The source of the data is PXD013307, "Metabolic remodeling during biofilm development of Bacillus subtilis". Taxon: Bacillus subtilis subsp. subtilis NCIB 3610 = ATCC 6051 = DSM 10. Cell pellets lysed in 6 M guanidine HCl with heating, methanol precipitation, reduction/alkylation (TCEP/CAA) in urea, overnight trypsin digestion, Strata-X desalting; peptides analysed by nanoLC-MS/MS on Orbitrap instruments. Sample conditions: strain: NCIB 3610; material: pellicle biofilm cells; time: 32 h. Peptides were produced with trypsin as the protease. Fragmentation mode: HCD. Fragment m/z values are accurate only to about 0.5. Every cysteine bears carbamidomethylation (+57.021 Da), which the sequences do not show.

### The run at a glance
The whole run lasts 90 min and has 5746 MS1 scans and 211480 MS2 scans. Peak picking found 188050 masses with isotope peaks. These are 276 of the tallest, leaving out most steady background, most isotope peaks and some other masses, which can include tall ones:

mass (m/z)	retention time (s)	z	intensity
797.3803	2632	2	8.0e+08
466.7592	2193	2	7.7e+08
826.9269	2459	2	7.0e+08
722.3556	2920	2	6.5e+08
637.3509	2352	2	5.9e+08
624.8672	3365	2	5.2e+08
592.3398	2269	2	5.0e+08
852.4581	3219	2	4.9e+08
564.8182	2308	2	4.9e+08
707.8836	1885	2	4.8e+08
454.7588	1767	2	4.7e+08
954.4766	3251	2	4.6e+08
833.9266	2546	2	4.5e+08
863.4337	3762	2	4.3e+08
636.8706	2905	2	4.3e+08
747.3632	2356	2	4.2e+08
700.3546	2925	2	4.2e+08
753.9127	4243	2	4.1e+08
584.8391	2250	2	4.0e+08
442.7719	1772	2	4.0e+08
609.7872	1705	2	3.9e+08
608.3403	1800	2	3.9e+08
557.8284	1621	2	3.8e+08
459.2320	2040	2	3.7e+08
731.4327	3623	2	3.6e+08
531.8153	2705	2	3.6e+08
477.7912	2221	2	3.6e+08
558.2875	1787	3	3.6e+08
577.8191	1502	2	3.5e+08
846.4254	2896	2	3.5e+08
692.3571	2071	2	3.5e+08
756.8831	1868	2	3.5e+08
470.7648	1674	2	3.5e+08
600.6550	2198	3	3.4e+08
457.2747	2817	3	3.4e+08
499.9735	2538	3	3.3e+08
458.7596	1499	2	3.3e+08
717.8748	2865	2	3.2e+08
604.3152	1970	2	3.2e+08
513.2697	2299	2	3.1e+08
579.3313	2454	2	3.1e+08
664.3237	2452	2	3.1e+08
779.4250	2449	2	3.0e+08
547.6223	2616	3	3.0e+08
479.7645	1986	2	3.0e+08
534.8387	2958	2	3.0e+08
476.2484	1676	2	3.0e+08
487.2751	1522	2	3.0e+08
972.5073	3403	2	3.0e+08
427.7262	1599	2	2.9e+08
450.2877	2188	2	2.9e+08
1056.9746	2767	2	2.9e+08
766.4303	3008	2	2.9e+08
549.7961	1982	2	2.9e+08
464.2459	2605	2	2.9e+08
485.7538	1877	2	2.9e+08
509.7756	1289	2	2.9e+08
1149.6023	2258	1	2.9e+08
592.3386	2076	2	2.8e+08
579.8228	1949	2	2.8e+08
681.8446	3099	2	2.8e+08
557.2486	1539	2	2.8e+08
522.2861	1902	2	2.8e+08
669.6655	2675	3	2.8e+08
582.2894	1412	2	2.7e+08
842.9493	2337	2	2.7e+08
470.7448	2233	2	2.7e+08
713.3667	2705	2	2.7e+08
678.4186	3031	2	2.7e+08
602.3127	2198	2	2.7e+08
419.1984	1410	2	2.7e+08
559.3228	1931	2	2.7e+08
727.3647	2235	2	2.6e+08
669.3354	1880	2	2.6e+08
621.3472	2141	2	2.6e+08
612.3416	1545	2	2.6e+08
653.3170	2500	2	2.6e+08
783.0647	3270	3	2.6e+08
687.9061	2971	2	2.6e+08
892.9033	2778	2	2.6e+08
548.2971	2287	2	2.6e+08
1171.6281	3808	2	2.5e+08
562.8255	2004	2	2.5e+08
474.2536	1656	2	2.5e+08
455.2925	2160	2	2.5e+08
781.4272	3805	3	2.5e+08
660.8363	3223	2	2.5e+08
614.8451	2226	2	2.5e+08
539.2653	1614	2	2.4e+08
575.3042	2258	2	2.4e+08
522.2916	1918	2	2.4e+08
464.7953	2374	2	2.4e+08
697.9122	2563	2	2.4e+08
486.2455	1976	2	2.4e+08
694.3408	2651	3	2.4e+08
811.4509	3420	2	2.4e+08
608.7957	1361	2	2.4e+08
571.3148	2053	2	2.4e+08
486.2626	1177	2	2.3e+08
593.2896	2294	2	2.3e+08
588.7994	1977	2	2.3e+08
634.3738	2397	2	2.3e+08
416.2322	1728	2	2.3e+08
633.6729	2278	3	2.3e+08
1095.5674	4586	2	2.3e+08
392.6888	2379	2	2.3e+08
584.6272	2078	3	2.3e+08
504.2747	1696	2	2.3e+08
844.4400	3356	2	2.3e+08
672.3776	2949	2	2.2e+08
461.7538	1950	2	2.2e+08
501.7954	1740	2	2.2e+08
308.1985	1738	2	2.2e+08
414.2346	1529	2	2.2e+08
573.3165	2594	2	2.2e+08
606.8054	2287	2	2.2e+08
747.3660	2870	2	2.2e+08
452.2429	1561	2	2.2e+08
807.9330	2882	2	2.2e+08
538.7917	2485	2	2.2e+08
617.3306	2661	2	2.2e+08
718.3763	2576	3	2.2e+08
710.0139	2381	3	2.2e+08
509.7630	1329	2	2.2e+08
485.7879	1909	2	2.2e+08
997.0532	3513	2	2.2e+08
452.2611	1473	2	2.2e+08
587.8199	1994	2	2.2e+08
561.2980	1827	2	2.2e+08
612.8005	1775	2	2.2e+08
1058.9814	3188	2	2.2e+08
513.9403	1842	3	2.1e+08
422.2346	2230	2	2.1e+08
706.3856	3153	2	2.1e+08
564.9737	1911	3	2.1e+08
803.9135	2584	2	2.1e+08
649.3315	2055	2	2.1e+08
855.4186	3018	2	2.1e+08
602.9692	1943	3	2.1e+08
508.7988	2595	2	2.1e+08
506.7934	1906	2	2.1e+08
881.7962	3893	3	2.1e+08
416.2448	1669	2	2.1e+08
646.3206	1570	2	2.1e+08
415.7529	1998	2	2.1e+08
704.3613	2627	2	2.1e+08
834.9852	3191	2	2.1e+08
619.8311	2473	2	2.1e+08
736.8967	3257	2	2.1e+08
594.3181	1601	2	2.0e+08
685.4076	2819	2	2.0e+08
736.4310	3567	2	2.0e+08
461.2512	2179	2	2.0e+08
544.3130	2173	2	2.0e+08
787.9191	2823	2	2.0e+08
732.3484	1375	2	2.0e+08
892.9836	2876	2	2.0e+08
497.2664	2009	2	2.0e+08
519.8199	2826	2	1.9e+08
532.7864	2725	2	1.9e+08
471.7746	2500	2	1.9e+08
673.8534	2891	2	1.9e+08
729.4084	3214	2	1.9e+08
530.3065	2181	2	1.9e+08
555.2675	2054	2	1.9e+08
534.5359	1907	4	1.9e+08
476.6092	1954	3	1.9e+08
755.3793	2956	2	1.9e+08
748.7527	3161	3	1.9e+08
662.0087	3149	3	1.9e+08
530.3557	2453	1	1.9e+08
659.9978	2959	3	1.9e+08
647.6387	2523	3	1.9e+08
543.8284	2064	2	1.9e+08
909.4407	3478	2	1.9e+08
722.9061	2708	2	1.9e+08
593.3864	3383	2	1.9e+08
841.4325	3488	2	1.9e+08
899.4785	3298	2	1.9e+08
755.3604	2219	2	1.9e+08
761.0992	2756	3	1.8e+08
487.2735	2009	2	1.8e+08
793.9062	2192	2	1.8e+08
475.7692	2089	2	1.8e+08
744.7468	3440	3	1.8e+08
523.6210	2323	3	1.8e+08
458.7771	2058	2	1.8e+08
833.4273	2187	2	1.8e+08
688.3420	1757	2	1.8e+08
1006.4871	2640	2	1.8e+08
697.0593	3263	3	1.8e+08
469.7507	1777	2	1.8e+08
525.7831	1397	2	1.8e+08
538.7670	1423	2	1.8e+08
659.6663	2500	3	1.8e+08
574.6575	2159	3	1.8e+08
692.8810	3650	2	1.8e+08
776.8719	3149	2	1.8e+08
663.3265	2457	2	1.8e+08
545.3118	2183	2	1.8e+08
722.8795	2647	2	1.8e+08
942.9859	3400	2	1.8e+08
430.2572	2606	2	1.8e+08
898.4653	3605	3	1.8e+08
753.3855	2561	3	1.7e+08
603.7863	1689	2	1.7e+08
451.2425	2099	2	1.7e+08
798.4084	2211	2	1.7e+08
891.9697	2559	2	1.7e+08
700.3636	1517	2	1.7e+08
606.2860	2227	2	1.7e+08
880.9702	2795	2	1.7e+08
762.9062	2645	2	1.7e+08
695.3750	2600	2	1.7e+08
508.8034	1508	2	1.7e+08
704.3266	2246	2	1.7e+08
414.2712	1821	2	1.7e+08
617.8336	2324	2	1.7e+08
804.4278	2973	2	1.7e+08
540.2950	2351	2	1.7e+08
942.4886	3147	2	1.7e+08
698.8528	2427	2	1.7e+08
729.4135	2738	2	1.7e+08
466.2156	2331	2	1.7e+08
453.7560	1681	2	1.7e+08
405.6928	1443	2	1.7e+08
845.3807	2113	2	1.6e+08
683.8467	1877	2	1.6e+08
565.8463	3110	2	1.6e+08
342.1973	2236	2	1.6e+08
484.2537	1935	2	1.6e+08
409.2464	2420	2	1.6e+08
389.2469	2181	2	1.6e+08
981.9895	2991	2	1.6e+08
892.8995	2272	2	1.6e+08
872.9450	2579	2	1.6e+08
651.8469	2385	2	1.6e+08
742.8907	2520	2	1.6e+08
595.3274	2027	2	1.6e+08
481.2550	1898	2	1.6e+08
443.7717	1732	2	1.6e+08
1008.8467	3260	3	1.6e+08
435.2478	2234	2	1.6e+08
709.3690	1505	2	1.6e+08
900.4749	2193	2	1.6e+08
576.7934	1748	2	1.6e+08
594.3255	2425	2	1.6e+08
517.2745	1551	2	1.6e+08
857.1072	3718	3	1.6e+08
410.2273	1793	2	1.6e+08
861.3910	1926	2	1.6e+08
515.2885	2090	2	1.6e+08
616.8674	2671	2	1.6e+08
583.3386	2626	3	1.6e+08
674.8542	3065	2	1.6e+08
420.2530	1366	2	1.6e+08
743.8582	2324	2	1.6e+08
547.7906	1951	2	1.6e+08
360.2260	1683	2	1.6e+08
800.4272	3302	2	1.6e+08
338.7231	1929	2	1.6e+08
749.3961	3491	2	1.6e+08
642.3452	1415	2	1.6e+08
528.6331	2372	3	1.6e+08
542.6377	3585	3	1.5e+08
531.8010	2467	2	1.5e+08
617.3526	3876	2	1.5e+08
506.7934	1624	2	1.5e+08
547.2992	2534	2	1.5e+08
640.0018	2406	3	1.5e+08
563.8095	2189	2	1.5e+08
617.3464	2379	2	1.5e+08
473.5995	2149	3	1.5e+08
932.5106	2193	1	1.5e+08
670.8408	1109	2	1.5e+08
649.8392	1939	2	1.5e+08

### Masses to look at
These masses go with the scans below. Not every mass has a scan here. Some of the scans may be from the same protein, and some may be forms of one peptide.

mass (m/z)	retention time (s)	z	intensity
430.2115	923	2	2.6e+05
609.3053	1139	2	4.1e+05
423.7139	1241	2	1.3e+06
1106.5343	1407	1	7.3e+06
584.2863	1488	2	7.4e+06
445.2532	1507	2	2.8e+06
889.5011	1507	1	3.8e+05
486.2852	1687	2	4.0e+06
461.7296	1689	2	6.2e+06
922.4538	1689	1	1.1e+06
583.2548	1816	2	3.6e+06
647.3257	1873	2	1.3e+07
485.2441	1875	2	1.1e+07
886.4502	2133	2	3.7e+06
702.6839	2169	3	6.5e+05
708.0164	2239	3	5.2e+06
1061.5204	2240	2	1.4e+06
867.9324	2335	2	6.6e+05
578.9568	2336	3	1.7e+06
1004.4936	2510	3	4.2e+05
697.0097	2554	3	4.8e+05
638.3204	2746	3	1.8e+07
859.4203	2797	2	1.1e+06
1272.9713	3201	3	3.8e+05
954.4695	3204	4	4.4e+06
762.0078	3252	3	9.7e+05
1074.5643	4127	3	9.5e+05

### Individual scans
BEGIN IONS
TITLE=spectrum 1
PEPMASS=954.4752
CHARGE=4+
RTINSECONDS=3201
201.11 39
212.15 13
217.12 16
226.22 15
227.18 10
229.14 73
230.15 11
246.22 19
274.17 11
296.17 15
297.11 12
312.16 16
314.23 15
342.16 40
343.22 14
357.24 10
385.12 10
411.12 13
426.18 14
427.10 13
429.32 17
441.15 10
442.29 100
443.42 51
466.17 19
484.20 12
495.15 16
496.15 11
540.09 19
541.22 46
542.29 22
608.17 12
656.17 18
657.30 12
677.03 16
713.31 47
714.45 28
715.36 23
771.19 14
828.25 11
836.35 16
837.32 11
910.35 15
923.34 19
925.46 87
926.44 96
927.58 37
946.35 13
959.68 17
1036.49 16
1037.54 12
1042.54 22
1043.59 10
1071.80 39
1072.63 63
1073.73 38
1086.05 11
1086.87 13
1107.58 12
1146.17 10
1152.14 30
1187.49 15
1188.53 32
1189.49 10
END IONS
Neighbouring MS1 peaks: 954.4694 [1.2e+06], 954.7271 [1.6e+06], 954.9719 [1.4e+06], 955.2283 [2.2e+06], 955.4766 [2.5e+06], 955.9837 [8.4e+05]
Assignment: EALEQGLSNVENGGGAFPQVAGIEYTFTLNNKPGHR (high)
From: Trifunctional nucleotide phosphoesterase protein YfkN (yfkN, O34313)
Annotation: 201.11 is b(2) | 296.17 is b(3)-H2O | 312.16 is y(2) | 314.23 is b(3) | 466.17 is y(4) | 828.25 is b(8) | 925.46 is b(9)-NH3 or y(26)^3+ | 1036.49 is y(9) | 1037.54 is y(9) M+1 | 1071.80 is y(19)^2+

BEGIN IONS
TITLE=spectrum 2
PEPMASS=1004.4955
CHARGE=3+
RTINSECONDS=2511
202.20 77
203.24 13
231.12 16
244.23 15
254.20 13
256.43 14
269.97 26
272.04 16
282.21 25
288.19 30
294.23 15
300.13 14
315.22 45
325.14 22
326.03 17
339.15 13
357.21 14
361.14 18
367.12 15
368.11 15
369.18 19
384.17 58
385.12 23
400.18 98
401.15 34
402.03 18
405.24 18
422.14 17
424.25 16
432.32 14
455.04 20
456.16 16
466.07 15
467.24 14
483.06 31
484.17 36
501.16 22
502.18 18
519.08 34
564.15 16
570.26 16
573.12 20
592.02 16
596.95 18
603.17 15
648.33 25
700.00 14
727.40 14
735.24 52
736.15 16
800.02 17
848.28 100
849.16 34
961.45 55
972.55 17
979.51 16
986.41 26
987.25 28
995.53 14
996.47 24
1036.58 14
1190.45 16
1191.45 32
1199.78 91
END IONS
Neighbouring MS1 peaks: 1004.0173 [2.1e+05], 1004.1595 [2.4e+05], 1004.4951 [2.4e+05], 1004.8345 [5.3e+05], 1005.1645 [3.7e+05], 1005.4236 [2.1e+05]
Assignment: SNLSVLPIDEHTEENPEAKQELDQFK isolated at M+1 (low); or SNLSVLPIDEHTEENPEAKQ(+0.98)ELDQFK (very low)
From: Trifunctional nucleotide phosphoesterase protein YfkN (yfkN, O34313), if the peptide is right
Annotation, taking the likeliest candidate: 202.20 is b(2) | 294.23 is y(2) | 315.22 is b(3) | 384.17 is b(4)-H2O | 405.24 is y(3)-NH3 | 422.14 is y(3) | 501.16 is b(5) | 800.02 is y(20)^3+ | 979.51 is b(18)-H2O^2+ | 1036.58 is y(17)^2+

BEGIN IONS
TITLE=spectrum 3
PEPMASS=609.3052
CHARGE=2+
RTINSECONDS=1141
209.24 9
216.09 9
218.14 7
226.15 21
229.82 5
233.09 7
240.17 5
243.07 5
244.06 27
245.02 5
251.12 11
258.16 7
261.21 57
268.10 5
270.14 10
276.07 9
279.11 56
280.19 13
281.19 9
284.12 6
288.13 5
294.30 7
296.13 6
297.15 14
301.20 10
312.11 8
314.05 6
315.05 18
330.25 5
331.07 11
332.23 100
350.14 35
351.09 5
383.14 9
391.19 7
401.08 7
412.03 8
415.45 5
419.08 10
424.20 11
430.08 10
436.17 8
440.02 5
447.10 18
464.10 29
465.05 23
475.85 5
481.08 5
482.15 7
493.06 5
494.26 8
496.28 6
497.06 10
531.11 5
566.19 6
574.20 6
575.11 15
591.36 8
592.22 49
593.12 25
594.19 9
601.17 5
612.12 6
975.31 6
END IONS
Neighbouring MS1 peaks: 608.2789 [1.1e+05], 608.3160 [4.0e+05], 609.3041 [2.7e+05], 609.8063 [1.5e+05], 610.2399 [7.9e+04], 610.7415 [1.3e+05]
Assignment: NELEDVKNEK (high)
From: Trifunctional nucleotide phosphoesterase protein YfkN (yfkN, O34313)
Annotation: 216.09 is a(2) | 226.15 is b(2)-H2O | 244.06 is b(2) | 258.16 is y(2)-H2O | 276.07 is y(2) | 601.17 is b(5)

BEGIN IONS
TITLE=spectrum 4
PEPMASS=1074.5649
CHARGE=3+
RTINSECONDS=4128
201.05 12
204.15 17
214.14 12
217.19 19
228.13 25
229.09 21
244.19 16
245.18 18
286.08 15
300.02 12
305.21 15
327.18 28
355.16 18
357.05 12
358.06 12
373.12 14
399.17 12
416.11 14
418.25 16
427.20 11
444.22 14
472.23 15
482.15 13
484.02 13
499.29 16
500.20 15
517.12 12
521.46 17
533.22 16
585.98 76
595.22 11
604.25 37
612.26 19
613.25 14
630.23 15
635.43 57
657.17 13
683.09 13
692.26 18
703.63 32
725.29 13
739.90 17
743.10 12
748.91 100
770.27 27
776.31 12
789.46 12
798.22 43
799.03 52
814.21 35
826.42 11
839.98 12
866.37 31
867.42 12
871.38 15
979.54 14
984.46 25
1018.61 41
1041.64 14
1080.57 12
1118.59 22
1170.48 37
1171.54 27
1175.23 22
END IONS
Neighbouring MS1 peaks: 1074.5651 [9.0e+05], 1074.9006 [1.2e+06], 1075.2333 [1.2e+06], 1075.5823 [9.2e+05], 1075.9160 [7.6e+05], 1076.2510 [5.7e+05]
Assignment: AGIDKGDITLGEVLNVMPFGNTLYVADLTGK (very high)
From: Trifunctional nucleotide phosphoesterase protein YfkN (yfkN, O34313)
Annotation: 204.15 is y(2) | 214.14 is a(3) | 305.21 is y(3) | 357.05 is b(4) | 418.25 is y(4) | 521.46 is b(11)^2+ | 533.22 is y(5) | 585.98 is b(12)^2+ | 604.25 is y(6) | 635.43 is b(13)^2+ | 657.17 is b(7) | 748.91 is b(15)^2+ | 770.27 is b(8) | 789.46 is b(16)-H2O^2+ | 798.22 is b(16)^2+ | 814.21 is y(15)^2+ | 866.37 is y(8) | 867.42 is y(8) M+1 | 871.38 is b(9) | 979.54 is y(9) | 984.46 is b(10) | 1080.57 is y(10) | 1170.48 is b(12) | 1171.54 is b(12) M+1

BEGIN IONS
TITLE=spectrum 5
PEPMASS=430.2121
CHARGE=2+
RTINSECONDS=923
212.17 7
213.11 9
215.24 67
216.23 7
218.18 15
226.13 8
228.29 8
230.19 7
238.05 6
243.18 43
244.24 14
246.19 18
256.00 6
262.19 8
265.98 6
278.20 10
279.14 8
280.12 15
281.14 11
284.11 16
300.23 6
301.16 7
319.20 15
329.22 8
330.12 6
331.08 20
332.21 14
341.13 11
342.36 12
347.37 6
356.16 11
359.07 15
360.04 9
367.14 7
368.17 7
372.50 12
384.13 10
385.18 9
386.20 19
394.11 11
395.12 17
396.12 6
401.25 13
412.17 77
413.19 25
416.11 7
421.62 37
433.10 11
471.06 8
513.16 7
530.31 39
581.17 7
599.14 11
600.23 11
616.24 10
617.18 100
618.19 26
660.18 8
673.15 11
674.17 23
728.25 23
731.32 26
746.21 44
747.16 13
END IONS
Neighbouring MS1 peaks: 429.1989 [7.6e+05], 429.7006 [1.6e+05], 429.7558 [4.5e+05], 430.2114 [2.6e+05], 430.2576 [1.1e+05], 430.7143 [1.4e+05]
Assignment: IESPNGDK (very high)
From: Trifunctional nucleotide phosphoesterase protein YfkN (yfkN, O34313)
Annotation: 215.24 is a(2) | 243.18 is b(2) | 262.19 is y(2) | 301.16 is y(3)-H2O | 319.20 is y(3) | 416.11 is y(4)-NH3 | 421.62 is precursor-H2O^2+ | 433.10 is y(4) | 530.31 is y(5) | 617.18 is y(6) | 618.19 is y(6) M+1 | 746.21 is y(7) | 747.16 is y(7) M+1

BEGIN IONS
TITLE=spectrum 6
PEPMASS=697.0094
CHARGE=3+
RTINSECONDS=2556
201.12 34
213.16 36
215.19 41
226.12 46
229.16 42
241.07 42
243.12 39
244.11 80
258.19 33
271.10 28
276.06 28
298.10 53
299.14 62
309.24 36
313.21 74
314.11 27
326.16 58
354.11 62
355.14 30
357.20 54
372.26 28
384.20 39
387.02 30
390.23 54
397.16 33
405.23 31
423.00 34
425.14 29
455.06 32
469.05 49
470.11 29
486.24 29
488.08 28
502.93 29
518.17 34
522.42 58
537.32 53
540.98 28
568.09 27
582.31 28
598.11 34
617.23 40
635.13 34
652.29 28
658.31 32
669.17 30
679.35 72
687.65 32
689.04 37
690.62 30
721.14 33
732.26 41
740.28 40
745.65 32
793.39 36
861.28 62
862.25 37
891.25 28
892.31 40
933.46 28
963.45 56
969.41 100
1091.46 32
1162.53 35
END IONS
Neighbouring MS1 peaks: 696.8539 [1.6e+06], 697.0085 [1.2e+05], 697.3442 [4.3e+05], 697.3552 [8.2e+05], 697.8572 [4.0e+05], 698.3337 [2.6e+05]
Assignment: (-17.03)-QELDQFKNELEDVKNEK (very high)
From: Trifunctional nucleotide phosphoesterase protein YfkN (yfkN, O34313)
Annotation: 276.06 is y(2) | 354.11 is b(3) | 469.05 is b(4) | 488.08 is y(8)^2+ | 518.17 is y(4) | 540.98 is y(13)^3+ | 617.23 is y(5) | 679.35 is b(11)^2+ | 732.26 is y(6) | 861.28 is y(7) | 862.25 is y(7) M+1

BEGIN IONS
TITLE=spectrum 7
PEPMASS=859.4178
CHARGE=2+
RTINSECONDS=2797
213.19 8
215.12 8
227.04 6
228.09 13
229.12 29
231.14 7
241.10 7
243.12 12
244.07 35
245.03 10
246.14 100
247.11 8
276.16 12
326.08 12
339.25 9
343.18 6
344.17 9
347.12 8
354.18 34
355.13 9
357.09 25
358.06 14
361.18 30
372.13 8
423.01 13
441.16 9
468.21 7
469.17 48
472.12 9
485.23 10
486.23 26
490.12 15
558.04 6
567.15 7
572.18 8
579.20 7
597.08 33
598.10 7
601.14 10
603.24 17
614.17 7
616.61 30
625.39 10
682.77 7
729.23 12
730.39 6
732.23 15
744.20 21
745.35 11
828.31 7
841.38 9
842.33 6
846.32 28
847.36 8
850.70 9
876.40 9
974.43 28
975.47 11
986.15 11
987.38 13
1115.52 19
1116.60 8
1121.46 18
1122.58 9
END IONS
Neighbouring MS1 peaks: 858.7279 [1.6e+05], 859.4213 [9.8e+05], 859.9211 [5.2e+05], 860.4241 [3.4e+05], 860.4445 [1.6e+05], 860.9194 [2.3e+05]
Compared with scan 6, the neutral mass is about 371.19 Da lighter. Shared peaks include that scan's b(3) and b(4). Shifted by that mass: scan 6's y(5) to 246.14 (y(2) here), y(6) to 361.18 (y(3) here), y(7) to 490.12 (y(4) here).
Assignment: (-17.03)-QELDQFKNELEDVK (very high)
From: Trifunctional nucleotide phosphoesterase protein YfkN (yfkN, O34313)
Annotation: 213.19 is a(2) | 228.09 is y(2)-H2O | 229.12 is y(2)-NH3 | 241.10 is b(2) | 246.14 is y(2) | 326.08 is a(3) | 343.18 is y(3)-H2O | 344.17 is y(3)-NH3 | 354.18 is b(3) | 355.13 is b(3) M+1 | 361.18 is y(3) | 441.16 is a(4) | 469.17 is b(4) | 472.12 is y(4)-H2O | 490.12 is y(4) | 579.20 is b(5)-H2O | 597.08 is b(5) | 598.10 is b(5) M+1 | 603.24 is y(5) | 625.39 is y(10)^2+ | 682.77 is y(11)^2+ | 732.23 is y(6) | 744.20 is b(6) | 745.35 is b(6) M+1 | 828.31 is y(7)-H2O | 846.32 is y(7) | 847.36 is y(7) M+1 | 974.43 is y(8) | 975.47 is y(8) M+1 | 1115.52 is b(9) | 1116.60 is b(9) M+1 | 1121.46 is y(9) | 1122.58 is y(9) M+1

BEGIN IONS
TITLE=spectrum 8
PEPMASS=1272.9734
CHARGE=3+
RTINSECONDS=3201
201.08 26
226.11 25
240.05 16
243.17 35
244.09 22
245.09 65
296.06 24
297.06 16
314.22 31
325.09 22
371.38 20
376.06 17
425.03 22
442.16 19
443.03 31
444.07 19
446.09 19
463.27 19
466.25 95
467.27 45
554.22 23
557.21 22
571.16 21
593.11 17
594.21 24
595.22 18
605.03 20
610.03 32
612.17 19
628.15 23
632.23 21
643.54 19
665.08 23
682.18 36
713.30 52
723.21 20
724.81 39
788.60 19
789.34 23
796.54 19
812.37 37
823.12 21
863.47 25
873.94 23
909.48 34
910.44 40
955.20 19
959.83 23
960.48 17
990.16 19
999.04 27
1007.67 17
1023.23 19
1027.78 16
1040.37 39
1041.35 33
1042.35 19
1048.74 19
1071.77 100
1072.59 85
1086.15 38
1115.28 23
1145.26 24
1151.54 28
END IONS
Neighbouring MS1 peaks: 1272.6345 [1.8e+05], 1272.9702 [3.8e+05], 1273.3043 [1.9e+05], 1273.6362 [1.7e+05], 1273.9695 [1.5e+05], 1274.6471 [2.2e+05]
Assignment: EALEQGLSNVENGGGAFPQVAGIEYTFTLNNKPGHR isolated at M+2 (moderate); or EALEQGLSNVEN(+0.98)GGGAFPQVAGIEYTFTLNNKPGHR isolated at M+1 (very low); or EALEQGLSNVENGGGAFPQVAGIEYTFTLNN(+0.98)KPGHR isolated at M+1 (very low)
The 1 Da shift has two readings: isotope or deamidation.
From: Trifunctional nucleotide phosphoesterase protein YfkN (yfkN, O34313)
Annotation, taking the likeliest candidate: 201.08 is b(2) | 296.06 is b(3)-H2O | 314.22 is b(3) | 443.03 is b(4) | 466.25 is y(4) | 554.22 is b(5)-NH3 | 571.16 is b(5) | 594.21 is y(5) | 628.15 is b(6) | 873.94 is y(15)^2+ | 909.48 is y(16)^2+ | 1023.23 is y(18)^2+ | 1071.77 is y(19)^2+ | 1145.26 is y(20)^2+

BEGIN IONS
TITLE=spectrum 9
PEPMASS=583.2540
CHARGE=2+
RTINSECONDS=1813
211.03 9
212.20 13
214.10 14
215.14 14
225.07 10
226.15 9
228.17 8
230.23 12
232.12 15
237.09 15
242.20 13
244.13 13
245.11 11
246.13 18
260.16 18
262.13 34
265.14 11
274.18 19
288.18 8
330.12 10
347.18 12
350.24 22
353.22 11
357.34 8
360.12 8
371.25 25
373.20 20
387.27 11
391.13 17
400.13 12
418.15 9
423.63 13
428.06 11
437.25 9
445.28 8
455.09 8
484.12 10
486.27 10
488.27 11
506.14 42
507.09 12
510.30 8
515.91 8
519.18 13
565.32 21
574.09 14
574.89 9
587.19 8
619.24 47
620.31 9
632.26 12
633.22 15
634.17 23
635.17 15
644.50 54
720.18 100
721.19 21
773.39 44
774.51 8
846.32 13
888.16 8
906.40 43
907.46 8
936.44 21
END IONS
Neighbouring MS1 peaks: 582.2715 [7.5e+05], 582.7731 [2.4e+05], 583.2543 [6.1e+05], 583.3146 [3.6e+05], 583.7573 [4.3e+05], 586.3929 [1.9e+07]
Assignment: DGSWTLDEDK (high)
From: Trifunctional nucleotide phosphoesterase protein YfkN (yfkN, O34313)
Annotation: 232.12 is a(3) | 244.13 is y(2)-H2O | 260.16 is b(3) | 262.13 is y(2) | 391.13 is y(3) | 418.15 is a(4) | 428.06 is b(4)-H2O | 506.14 is y(4) | 507.09 is y(4) M+1 | 619.24 is y(5) | 620.31 is y(5) M+1 | 720.18 is y(6) | 721.19 is y(6) M+1 | 906.40 is y(7) | 907.46 is y(7) M+1

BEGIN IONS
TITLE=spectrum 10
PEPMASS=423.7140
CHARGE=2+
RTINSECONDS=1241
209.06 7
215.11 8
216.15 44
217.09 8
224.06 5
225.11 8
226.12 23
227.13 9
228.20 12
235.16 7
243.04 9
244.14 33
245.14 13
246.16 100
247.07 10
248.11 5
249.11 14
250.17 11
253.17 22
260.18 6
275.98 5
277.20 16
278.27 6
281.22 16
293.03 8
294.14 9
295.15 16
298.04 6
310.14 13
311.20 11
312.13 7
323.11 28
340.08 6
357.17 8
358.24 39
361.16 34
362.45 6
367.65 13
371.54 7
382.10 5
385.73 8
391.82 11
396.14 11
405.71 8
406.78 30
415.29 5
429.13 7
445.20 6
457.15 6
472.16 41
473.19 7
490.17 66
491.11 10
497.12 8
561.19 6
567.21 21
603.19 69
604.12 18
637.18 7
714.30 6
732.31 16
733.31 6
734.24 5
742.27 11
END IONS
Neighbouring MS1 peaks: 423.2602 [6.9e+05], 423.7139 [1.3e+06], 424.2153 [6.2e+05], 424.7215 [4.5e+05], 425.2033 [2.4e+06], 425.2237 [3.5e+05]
Compared with scan 7, the neutral mass is about 871.41 Da lighter. Recurring here: that scan's y(2), y(3), y(4), y(5) and y(6). Shifted by that mass: scan 7's b(9) to 244.14 (b(2) here).
Assignment: NELEDVK (very high)
From: Trifunctional nucleotide phosphoesterase protein YfkN (yfkN, O34313)
Annotation: 216.15 is a(2) | 226.12 is b(2)-H2O | 228.20 is y(2)-H2O | 244.14 is b(2) | 246.16 is y(2) | 340.08 is b(3)-NH3 | 357.17 is b(3) | 361.16 is y(3) | 490.17 is y(4) | 491.11 is y(4) M+1 | 603.19 is y(5) | 604.12 is y(5) M+1 | 714.30 is y(6)-H2O | 732.31 is y(6) | 733.31 is y(6) M+1

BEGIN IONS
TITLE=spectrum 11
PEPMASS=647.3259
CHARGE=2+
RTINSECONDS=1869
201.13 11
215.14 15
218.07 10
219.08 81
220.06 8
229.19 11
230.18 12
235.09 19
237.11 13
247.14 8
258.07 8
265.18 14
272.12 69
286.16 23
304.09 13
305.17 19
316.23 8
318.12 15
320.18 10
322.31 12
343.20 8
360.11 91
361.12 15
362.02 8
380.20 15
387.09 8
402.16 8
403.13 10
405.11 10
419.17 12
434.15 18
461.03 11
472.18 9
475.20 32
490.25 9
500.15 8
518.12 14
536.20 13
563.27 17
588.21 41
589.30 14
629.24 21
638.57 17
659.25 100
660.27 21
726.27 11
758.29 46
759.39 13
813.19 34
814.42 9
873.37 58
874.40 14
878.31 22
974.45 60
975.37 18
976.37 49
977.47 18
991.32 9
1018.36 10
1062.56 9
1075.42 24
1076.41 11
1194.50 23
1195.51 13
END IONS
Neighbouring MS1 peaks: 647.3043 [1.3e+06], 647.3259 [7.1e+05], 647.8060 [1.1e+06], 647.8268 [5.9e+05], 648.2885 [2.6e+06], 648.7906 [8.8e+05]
Assignment: VGYTDVALDGQR (very high)
From: Trifunctional nucleotide phosphoesterase protein YfkN (yfkN, O34313)
Annotation: 320.18 is b(3) | 343.20 is y(3)-NH3 | 360.11 is y(3) | 361.12 is y(3) M+1 | 403.13 is b(4)-H2O | 475.20 is y(4) | 518.12 is b(5)-H2O | 536.20 is b(5) | 588.21 is y(5) | 589.30 is y(5) M+1 | 659.25 is y(6) | 660.27 is y(6) M+1 | 758.29 is y(7) | 759.39 is y(7) M+1 | 873.37 is y(8) | 874.40 is y(8) M+1 | 974.45 is y(9) | 975.37 is y(9) M+1 | 991.32 is b(10) | 1194.50 is y(11) | 1195.51 is y(11) M+1

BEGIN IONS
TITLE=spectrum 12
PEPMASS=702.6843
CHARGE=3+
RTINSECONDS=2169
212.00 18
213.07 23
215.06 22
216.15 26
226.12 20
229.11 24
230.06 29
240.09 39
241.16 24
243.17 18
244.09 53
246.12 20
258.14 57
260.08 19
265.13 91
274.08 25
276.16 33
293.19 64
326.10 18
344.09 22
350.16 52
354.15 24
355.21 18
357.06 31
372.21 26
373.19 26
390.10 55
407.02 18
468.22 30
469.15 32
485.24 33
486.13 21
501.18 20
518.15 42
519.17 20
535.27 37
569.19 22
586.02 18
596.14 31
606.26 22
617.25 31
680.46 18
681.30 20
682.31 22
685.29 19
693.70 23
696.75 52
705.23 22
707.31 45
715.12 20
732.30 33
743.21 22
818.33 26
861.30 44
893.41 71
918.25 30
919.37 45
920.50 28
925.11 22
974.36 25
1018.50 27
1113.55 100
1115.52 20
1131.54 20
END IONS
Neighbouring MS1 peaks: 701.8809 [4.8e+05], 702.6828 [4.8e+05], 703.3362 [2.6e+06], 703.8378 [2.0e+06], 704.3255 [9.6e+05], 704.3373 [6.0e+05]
Compared with scan 6, the neutral mass is about 17.02 Da heavier. Shared peaks include scan 6's y(2), y(4), y(5), y(6) and y(7).
Assignment: QELDQFKNELEDVKNEK (very high)
From: Trifunctional nucleotide phosphoesterase protein YfkN (yfkN, O34313)
Annotation: 230.06 is a(2) | 276.16 is y(2) | 354.15 is b(3)-NH3 | 390.10 is y(3) | 469.15 is b(4)-NH3 | 501.18 is y(4)-NH3 | 518.15 is y(4) | 596.14 is b(5)-H2O | 617.25 is y(5) | 696.75 is precursor-H2O^3+ | 732.30 is y(6) | 743.21 is b(6)-H2O | 861.30 is y(7) | 925.11 is y(15)^2+ | 974.36 is y(8)

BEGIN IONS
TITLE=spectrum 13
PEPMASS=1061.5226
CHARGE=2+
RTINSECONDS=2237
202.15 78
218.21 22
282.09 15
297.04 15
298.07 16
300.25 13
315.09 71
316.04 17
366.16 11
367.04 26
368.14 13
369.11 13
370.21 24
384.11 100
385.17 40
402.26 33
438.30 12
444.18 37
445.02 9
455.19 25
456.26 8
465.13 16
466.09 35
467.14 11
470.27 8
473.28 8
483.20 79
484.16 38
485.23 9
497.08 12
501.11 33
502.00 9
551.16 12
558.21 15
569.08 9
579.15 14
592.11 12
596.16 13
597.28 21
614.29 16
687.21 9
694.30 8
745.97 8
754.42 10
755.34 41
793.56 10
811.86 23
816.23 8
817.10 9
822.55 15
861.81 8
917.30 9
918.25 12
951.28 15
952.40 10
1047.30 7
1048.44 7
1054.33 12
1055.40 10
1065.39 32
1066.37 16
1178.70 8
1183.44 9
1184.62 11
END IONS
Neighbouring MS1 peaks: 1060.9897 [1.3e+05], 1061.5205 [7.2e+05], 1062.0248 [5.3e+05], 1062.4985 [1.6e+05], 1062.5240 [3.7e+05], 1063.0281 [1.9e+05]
Assignment: SNLSVLPIDEHTEENPEAK (very high)
From: Trifunctional nucleotide phosphoesterase protein YfkN (yfkN, O34313)
Annotation: 202.15 is b(2) | 218.21 is y(2) | 297.04 is b(3)-H2O | 298.07 is b(3)-NH3 | 315.09 is b(3) | 384.11 is b(4)-H2O | 402.26 is b(4) | 444.18 is y(4) | 445.02 is y(4) M+1 | 473.28 is a(5) | 483.20 is b(5)-H2O | 501.11 is b(5) | 502.00 is b(5) M+1 | 558.21 is y(5) | 596.16 is b(6)-H2O | 597.28 is b(6)-NH3 | 614.29 is b(6) | 687.21 is y(6) | 694.30 is b(7)-NH3 | 755.34 is y(13)^2+ | 816.23 is y(7) | 917.30 is y(8) | 1054.33 is y(9) | 1183.44 is y(10)

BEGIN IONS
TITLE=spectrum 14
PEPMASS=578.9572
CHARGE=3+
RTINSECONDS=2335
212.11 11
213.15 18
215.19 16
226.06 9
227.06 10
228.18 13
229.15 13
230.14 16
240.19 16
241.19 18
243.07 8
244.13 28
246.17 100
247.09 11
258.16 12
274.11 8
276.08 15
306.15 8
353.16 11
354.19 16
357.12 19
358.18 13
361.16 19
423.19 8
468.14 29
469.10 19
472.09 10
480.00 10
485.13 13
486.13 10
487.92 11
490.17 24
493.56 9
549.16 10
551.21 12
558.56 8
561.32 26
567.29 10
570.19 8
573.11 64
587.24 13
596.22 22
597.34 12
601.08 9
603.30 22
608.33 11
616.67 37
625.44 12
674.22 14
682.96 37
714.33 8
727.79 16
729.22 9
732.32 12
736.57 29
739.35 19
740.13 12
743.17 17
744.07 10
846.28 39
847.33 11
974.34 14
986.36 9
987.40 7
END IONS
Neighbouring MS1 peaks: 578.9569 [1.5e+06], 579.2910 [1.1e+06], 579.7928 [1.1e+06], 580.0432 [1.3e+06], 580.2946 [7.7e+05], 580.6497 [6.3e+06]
Relative to scan 7, this peptide measures about 17.03 Da heavier. Shared peaks include that scan's y(2), y(3), y(4), y(5), y(6), y(7), y(10)^2+ and y(11)^2+. Moved by the same mass: that scan's b(2) to 258.16.
Assignment: QELDQFKNELEDVK (very high)
From: Trifunctional nucleotide phosphoesterase protein YfkN (yfkN, O34313)
Annotation: 228.18 is y(2)-H2O | 229.15 is y(2)-NH3 | 230.14 is a(2) | 246.17 is y(2) | 258.16 is b(2) | 353.16 is b(3)-H2O | 361.16 is y(3) | 468.14 is b(4)-H2O | 487.92 is y(8)^2+ | 490.17 is y(4) | 561.32 is y(9)^2+ | 573.11 is precursor-H2O^3+ | 596.22 is b(5)-H2O | 603.30 is y(5) | 625.44 is y(10)^2+ | 682.96 is y(11)^2+ | 714.33 is y(6)-H2O | 732.32 is y(6) | 739.35 is y(12)^2+ | 846.28 is y(7) | 847.33 is y(7) M+1

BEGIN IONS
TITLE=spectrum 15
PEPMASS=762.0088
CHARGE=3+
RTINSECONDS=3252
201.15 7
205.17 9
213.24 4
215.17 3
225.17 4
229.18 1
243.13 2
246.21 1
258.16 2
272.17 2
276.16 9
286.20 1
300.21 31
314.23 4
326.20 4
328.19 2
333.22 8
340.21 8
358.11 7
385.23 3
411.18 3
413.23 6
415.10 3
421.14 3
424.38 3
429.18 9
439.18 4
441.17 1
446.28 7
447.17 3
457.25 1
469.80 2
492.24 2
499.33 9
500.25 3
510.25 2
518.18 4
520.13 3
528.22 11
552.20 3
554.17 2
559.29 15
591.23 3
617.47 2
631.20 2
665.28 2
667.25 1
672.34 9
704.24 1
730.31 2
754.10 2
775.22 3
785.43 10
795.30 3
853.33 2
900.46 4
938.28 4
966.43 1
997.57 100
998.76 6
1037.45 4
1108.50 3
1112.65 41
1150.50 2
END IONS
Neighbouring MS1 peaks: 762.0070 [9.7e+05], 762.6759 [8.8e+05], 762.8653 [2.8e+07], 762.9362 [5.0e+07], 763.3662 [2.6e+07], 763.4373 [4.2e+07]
Assignment: ERESDPSLTMFNYWYSMK (high)
From: Trifunctional nucleotide phosphoesterase protein YfkN (yfkN, O34313)
Annotation: 300.21 is b(5)-H2O^2+ | 415.10 is b(3) | 439.18 is y(6)^2+ | 499.33 is b(9)-H2O^2+ | 528.22 is y(4) | 997.57 is b(9)-H2O | 998.76 is b(9)-H2O M+1

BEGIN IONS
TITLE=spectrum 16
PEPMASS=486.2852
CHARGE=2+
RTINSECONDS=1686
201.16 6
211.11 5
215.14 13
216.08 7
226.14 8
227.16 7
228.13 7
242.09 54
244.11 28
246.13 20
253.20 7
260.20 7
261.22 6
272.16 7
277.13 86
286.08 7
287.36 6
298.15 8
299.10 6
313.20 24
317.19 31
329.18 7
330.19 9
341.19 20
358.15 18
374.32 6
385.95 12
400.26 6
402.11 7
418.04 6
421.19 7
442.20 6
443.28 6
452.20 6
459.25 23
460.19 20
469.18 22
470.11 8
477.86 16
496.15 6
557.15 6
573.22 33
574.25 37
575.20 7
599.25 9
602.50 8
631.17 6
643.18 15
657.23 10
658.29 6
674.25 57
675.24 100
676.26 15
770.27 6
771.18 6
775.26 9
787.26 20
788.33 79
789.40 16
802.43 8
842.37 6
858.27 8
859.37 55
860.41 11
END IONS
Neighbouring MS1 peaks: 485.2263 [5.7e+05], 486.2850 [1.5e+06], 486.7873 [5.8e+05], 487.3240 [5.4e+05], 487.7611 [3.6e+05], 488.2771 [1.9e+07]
Assignment: IAITNGGGIR (very high)
From: Trifunctional nucleotide phosphoesterase protein YfkN (yfkN, O34313)
Annotation: 298.15 is b(3) | 402.11 is y(4) | 442.20 is y(5)-NH3 | 459.25 is y(5) | 496.15 is b(5)-NH3 | 573.22 is y(6) | 599.25 is a(7) | 657.23 is y(7)-NH3 | 674.25 is y(7) | 770.27 is y(8)-NH3 | 787.26 is y(8) | 858.27 is y(9)

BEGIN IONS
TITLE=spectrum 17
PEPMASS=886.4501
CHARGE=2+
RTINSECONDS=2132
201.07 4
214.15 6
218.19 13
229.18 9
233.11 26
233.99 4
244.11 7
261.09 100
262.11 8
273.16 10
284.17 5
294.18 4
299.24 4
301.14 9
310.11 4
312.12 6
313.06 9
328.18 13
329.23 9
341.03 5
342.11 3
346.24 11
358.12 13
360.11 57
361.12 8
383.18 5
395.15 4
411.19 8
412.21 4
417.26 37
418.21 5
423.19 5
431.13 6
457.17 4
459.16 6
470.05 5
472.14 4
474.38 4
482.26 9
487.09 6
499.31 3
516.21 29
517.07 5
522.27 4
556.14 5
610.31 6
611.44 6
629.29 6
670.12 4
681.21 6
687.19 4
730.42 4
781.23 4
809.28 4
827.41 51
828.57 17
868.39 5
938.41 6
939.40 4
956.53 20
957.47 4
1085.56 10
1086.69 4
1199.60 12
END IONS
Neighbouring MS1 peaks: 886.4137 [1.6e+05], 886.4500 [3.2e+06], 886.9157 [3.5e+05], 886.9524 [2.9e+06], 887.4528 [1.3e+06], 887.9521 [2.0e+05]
Assignment: MEVVNNEEPTIVAQAK (very high)
From: Trifunctional nucleotide phosphoesterase protein YfkN (yfkN, O34313)
Annotation: 201.07 is y(2)-NH3 | 218.19 is y(2) | 233.11 is a(2) | 261.09 is b(2) | 328.18 is y(3)-H2O | 346.24 is y(3) | 360.11 is b(3) | 361.12 is b(3) M+1 | 417.26 is y(4) | 418.21 is y(4) M+1 | 431.13 is a(4) | 459.16 is b(4) | 499.31 is y(5)-NH3 | 516.21 is y(5) | 517.07 is y(5) M+1 | 556.14 is b(5)-NH3 | 629.29 is y(6) | 687.19 is b(6) | 730.42 is y(7) | 827.41 is y(8) | 828.57 is y(8) M+1 | 956.53 is y(9) | 957.47 is y(9) M+1 | 1085.56 is y(10) | 1086.69 is y(10) M+1 | 1199.60 is y(11)

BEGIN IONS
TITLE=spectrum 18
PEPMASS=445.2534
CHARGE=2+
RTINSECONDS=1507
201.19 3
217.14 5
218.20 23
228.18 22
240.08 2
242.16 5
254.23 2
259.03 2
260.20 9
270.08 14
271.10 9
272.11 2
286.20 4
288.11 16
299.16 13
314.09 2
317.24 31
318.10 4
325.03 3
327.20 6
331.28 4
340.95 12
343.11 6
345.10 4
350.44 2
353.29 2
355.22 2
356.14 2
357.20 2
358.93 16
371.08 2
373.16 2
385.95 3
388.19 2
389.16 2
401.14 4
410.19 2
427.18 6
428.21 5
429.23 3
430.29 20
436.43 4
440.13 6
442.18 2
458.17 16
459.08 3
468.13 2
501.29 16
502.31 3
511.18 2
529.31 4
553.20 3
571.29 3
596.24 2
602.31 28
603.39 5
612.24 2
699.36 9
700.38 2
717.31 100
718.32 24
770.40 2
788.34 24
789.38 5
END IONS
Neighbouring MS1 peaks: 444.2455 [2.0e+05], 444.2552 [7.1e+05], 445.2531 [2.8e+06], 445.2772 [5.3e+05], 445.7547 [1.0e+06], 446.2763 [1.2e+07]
Assignment: TADTAIGIK (very high)
From: Trifunctional nucleotide phosphoesterase protein YfkN (yfkN, O34313)
Annotation: 242.16 is y(2)-H2O | 260.20 is y(2) | 270.08 is b(3)-H2O | 288.11 is b(3) | 299.16 is y(3)-H2O | 317.24 is y(3) | 371.08 is b(4)-H2O | 389.16 is b(4) | 430.29 is y(4) | 442.18 is b(5)-H2O | 501.29 is y(5) | 502.31 is y(5) M+1 | 602.31 is y(6) | 603.39 is y(6) M+1 | 612.24 is b(7)-H2O | 699.36 is y(7)-H2O | 717.31 is y(7) | 718.32 is y(7) M+1 | 770.40 is y(8)-H2O | 788.34 is y(8) | 789.38 is y(8) M+1

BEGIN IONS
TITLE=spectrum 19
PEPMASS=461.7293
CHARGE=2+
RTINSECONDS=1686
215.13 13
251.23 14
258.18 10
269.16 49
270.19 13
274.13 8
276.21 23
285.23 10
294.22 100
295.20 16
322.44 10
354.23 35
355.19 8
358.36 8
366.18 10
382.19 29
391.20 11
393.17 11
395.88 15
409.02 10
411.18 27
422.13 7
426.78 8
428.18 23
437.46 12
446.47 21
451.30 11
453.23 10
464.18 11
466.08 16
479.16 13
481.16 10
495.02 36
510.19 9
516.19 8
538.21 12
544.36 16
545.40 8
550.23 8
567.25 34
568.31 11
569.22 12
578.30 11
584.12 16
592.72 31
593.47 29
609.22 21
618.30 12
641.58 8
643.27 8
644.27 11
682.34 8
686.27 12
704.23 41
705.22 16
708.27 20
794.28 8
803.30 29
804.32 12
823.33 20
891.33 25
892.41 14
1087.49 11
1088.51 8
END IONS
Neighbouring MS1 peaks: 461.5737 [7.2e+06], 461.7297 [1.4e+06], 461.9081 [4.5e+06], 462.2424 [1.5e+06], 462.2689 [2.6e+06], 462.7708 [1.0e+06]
Assignment: VDVAFDEK (high)
From: Trifunctional nucleotide phosphoesterase protein YfkN (yfkN, O34313)
Annotation: 215.13 is b(2) | 276.21 is y(2) | 391.20 is y(3) | 538.21 is y(4) | 609.22 is y(5) | 708.27 is y(6) | 823.33 is y(7)

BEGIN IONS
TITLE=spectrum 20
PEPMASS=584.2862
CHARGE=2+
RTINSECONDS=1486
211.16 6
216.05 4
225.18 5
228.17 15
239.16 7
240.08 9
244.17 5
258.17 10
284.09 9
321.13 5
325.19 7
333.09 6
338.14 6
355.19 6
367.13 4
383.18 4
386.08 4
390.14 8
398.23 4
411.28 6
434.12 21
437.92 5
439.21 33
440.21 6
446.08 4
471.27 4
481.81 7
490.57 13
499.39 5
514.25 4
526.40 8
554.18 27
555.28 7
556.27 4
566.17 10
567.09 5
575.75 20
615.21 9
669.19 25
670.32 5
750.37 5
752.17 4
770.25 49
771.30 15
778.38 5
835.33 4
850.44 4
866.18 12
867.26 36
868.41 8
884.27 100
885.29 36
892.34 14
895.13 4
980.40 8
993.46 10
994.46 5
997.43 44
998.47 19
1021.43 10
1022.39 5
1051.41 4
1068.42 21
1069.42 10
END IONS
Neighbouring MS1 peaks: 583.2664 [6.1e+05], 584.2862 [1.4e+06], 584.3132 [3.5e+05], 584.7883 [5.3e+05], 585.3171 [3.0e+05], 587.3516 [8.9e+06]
Assignment: VAINTDDTYR (very high)
From: Trifunctional nucleotide phosphoesterase protein YfkN (yfkN, O34313)
Annotation: 284.09 is b(3) | 321.13 is y(2)-NH3 | 338.14 is y(2) | 398.23 is b(4) | 439.21 is y(3) | 440.21 is y(3) M+1 | 471.27 is a(5) | 554.18 is y(4) | 555.28 is y(4) M+1 | 669.19 is y(5) | 670.32 is y(5) M+1 | 752.17 is y(6)-H2O | 770.25 is y(6) | 771.30 is y(6) M+1 | 867.26 is y(7)-NH3 | 868.41 is y(7)-NH3 M+1 | 884.27 is y(7) | 885.29 is y(7) M+1 | 980.40 is y(8)-NH3 | 993.46 is b(9) | 994.46 is b(9) M+1 | 997.43 is y(8) | 998.47 is y(8) M+1 | 1051.41 is y(9)-NH3 | 1068.42 is y(9) | 1069.42 is y(9) M+1

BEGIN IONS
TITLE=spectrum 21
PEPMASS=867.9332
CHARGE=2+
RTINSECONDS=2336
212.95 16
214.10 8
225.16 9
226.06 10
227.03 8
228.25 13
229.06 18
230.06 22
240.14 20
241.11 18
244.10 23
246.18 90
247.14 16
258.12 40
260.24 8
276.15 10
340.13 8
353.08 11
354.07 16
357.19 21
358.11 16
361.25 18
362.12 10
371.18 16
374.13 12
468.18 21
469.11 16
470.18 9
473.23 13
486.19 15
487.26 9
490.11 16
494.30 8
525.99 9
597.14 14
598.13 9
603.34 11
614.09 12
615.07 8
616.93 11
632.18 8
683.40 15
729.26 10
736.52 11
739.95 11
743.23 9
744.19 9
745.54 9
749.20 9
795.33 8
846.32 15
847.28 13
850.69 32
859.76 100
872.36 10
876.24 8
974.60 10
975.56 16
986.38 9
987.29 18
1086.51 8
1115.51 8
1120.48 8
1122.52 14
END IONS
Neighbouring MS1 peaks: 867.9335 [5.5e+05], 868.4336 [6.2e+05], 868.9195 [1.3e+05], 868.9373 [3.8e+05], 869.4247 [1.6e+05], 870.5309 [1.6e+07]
The same neutral mass as scan 14, at another charge and at about the same time. Recurring here: that scan's b(2), y(2), y(3), y(4), y(5) and y(7).
Assignment: QELDQFKNELEDVK (very high)
From: Trifunctional nucleotide phosphoesterase protein YfkN (yfkN, O34313)
Annotation: 228.25 is y(2)-H2O | 230.06 is a(2) | 240.14 is b(2)-H2O | 246.18 is y(2) | 258.12 is b(2) | 353.08 is b(3)-H2O | 354.07 is b(3)-NH3 | 361.25 is y(3) | 371.18 is b(3) | 468.18 is b(4)-H2O | 473.23 is y(4)-NH3 | 486.19 is b(4) | 490.11 is y(4) | 603.34 is y(5) | 743.23 is b(6)-H2O | 846.32 is y(7) | 859.76 is precursor-NH3^2+ | 872.36 is b(7)-NH3 | 974.60 is y(8) | 1115.51 is b(9)-NH3

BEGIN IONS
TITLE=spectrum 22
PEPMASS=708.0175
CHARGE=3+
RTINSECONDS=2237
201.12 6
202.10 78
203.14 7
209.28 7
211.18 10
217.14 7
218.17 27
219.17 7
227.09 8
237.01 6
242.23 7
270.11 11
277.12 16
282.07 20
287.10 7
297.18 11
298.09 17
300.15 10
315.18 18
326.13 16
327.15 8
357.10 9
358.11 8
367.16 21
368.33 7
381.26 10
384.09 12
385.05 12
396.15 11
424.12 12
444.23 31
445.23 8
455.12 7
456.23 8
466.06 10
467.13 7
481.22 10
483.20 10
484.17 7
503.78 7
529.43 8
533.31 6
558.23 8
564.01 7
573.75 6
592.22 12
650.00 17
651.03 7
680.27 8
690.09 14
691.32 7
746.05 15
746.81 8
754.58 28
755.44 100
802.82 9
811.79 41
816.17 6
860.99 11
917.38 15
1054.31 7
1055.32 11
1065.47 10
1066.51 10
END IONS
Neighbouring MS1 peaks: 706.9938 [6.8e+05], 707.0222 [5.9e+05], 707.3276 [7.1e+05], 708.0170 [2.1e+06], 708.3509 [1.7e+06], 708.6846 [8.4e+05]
Same neutral mass as scan 13, at another charge and at about the same time. The peaks in common include that scan's b(2), b(3), y(2), y(4), y(5) and y(8).
Assignment: SNLSVLPIDEHTEENPEAK (very high)
From: Trifunctional nucleotide phosphoesterase protein YfkN (yfkN, O34313)
Annotation: 201.12 is y(2)-NH3 | 202.10 is b(2) | 218.17 is y(2) | 287.10 is a(3) | 297.18 is b(3)-H2O | 315.18 is b(3) | 444.23 is y(4) | 445.23 is y(4) M+1 | 483.20 is b(5)-H2O | 558.23 is y(5) | 592.22 is y(10)^2+ | 650.00 is y(11)^2+ | 746.05 is y(13)-H2O^2+ | 811.79 is y(14)^2+ | 860.99 is y(15)^2+ | 917.38 is y(8)

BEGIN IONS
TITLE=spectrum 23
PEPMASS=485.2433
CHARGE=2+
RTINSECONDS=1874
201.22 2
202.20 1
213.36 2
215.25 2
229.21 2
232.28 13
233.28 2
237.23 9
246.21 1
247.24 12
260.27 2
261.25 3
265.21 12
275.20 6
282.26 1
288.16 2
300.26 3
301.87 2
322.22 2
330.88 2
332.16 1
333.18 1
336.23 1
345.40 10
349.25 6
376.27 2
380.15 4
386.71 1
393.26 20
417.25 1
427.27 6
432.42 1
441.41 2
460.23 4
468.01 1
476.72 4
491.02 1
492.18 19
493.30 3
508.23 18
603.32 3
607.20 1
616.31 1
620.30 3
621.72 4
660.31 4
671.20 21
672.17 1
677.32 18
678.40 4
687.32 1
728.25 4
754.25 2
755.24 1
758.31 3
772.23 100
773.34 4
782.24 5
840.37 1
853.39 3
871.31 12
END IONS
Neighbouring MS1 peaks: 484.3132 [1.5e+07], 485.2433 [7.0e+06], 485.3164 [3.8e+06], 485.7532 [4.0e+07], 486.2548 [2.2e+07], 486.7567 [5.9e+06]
Assignment: EYGQFLGR (very high)
From: Trifunctional nucleotide phosphoesterase protein YfkN (yfkN, O34313)
Annotation: 232.28 is y(2) | 265.21 is a(2) | 275.20 is b(2)-H2O | 322.22 is a(3) | 345.40 is y(3) | 460.23 is b(4)-H2O | 492.18 is y(4) | 493.30 is y(4) M+1 | 603.32 is y(5)-NH3 | 620.30 is y(5) | 660.31 is y(6)-NH3 | 677.32 is y(6) | 678.40 is y(6) M+1

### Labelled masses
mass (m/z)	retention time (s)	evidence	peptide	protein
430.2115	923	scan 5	IESPNGDK	yfkN
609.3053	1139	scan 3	NELEDVKNEK	yfkN
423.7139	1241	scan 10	NELEDVK	yfkN
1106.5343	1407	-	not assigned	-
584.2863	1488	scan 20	VAINTDDTYR	yfkN
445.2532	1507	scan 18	TADTAIGIK	yfkN
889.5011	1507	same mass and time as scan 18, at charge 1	TADTAIGIK	yfkN
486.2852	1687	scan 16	IAITNGGGIR	yfkN
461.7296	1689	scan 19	VDVAFDEK	yfkN
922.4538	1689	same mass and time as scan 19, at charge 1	VDVAFDEK	yfkN
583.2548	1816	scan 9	DGSWTLDEDK	yfkN
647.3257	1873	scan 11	VGYTDVALDGQR	yfkN
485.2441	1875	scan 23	EYGQFLGR	yfkN
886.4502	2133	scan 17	MEVVNNEEPTIVAQAK	yfkN
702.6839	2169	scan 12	QELDQFKNELEDVKNEK	yfkN
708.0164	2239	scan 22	SNLSVLPIDEHTEENPEAK	yfkN
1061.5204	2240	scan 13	SNLSVLPIDEHTEENPEAK	yfkN
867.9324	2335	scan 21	QELDQFKNELEDVK	yfkN
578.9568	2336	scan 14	QELDQFKNELEDVK	yfkN
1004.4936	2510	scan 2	SNLSVLPIDEHTEENPEAKQELDQFK isolated at M+1 (only a guess)	yfkN, if the peptide is right
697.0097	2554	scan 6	(-17.03)-QELDQFKNELEDVKNEK	yfkN
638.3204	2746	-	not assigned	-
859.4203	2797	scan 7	(-17.03)-QELDQFKNELEDVK	yfkN
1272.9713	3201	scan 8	EALEQGLSNVENGGGAFPQVAGIEYTFTLNNKPGHR isolated at M+2 (uncertain)	yfkN
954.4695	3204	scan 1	EALEQGLSNVENGGGAFPQVAGIEYTFTLNNKPGHR	yfkN
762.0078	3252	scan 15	ERESDPSLTMFNYWYSMK	yfkN
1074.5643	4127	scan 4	AGIDKGDITLGEVLNVMPFGNTLYVADLTGK	yfkN

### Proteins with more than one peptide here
- Scans 1, 3, 4, 5, 6, 7, 8, 9, 10, 11, 12, 13, 14, 15, 16, 17, 18, 19, 20, 21, 22 and 23: 17 peptides of Trifunctional nucleotide phosphoesterase protein YfkN (yfkN, O34313). These scans cover residues 903-934, 942-989, 1019-1059, 1063-1098, 1104-1121, 1185-1194, 1234-1251 and 1259-1267 of its 1462 residues. Scan 2 may belong here too.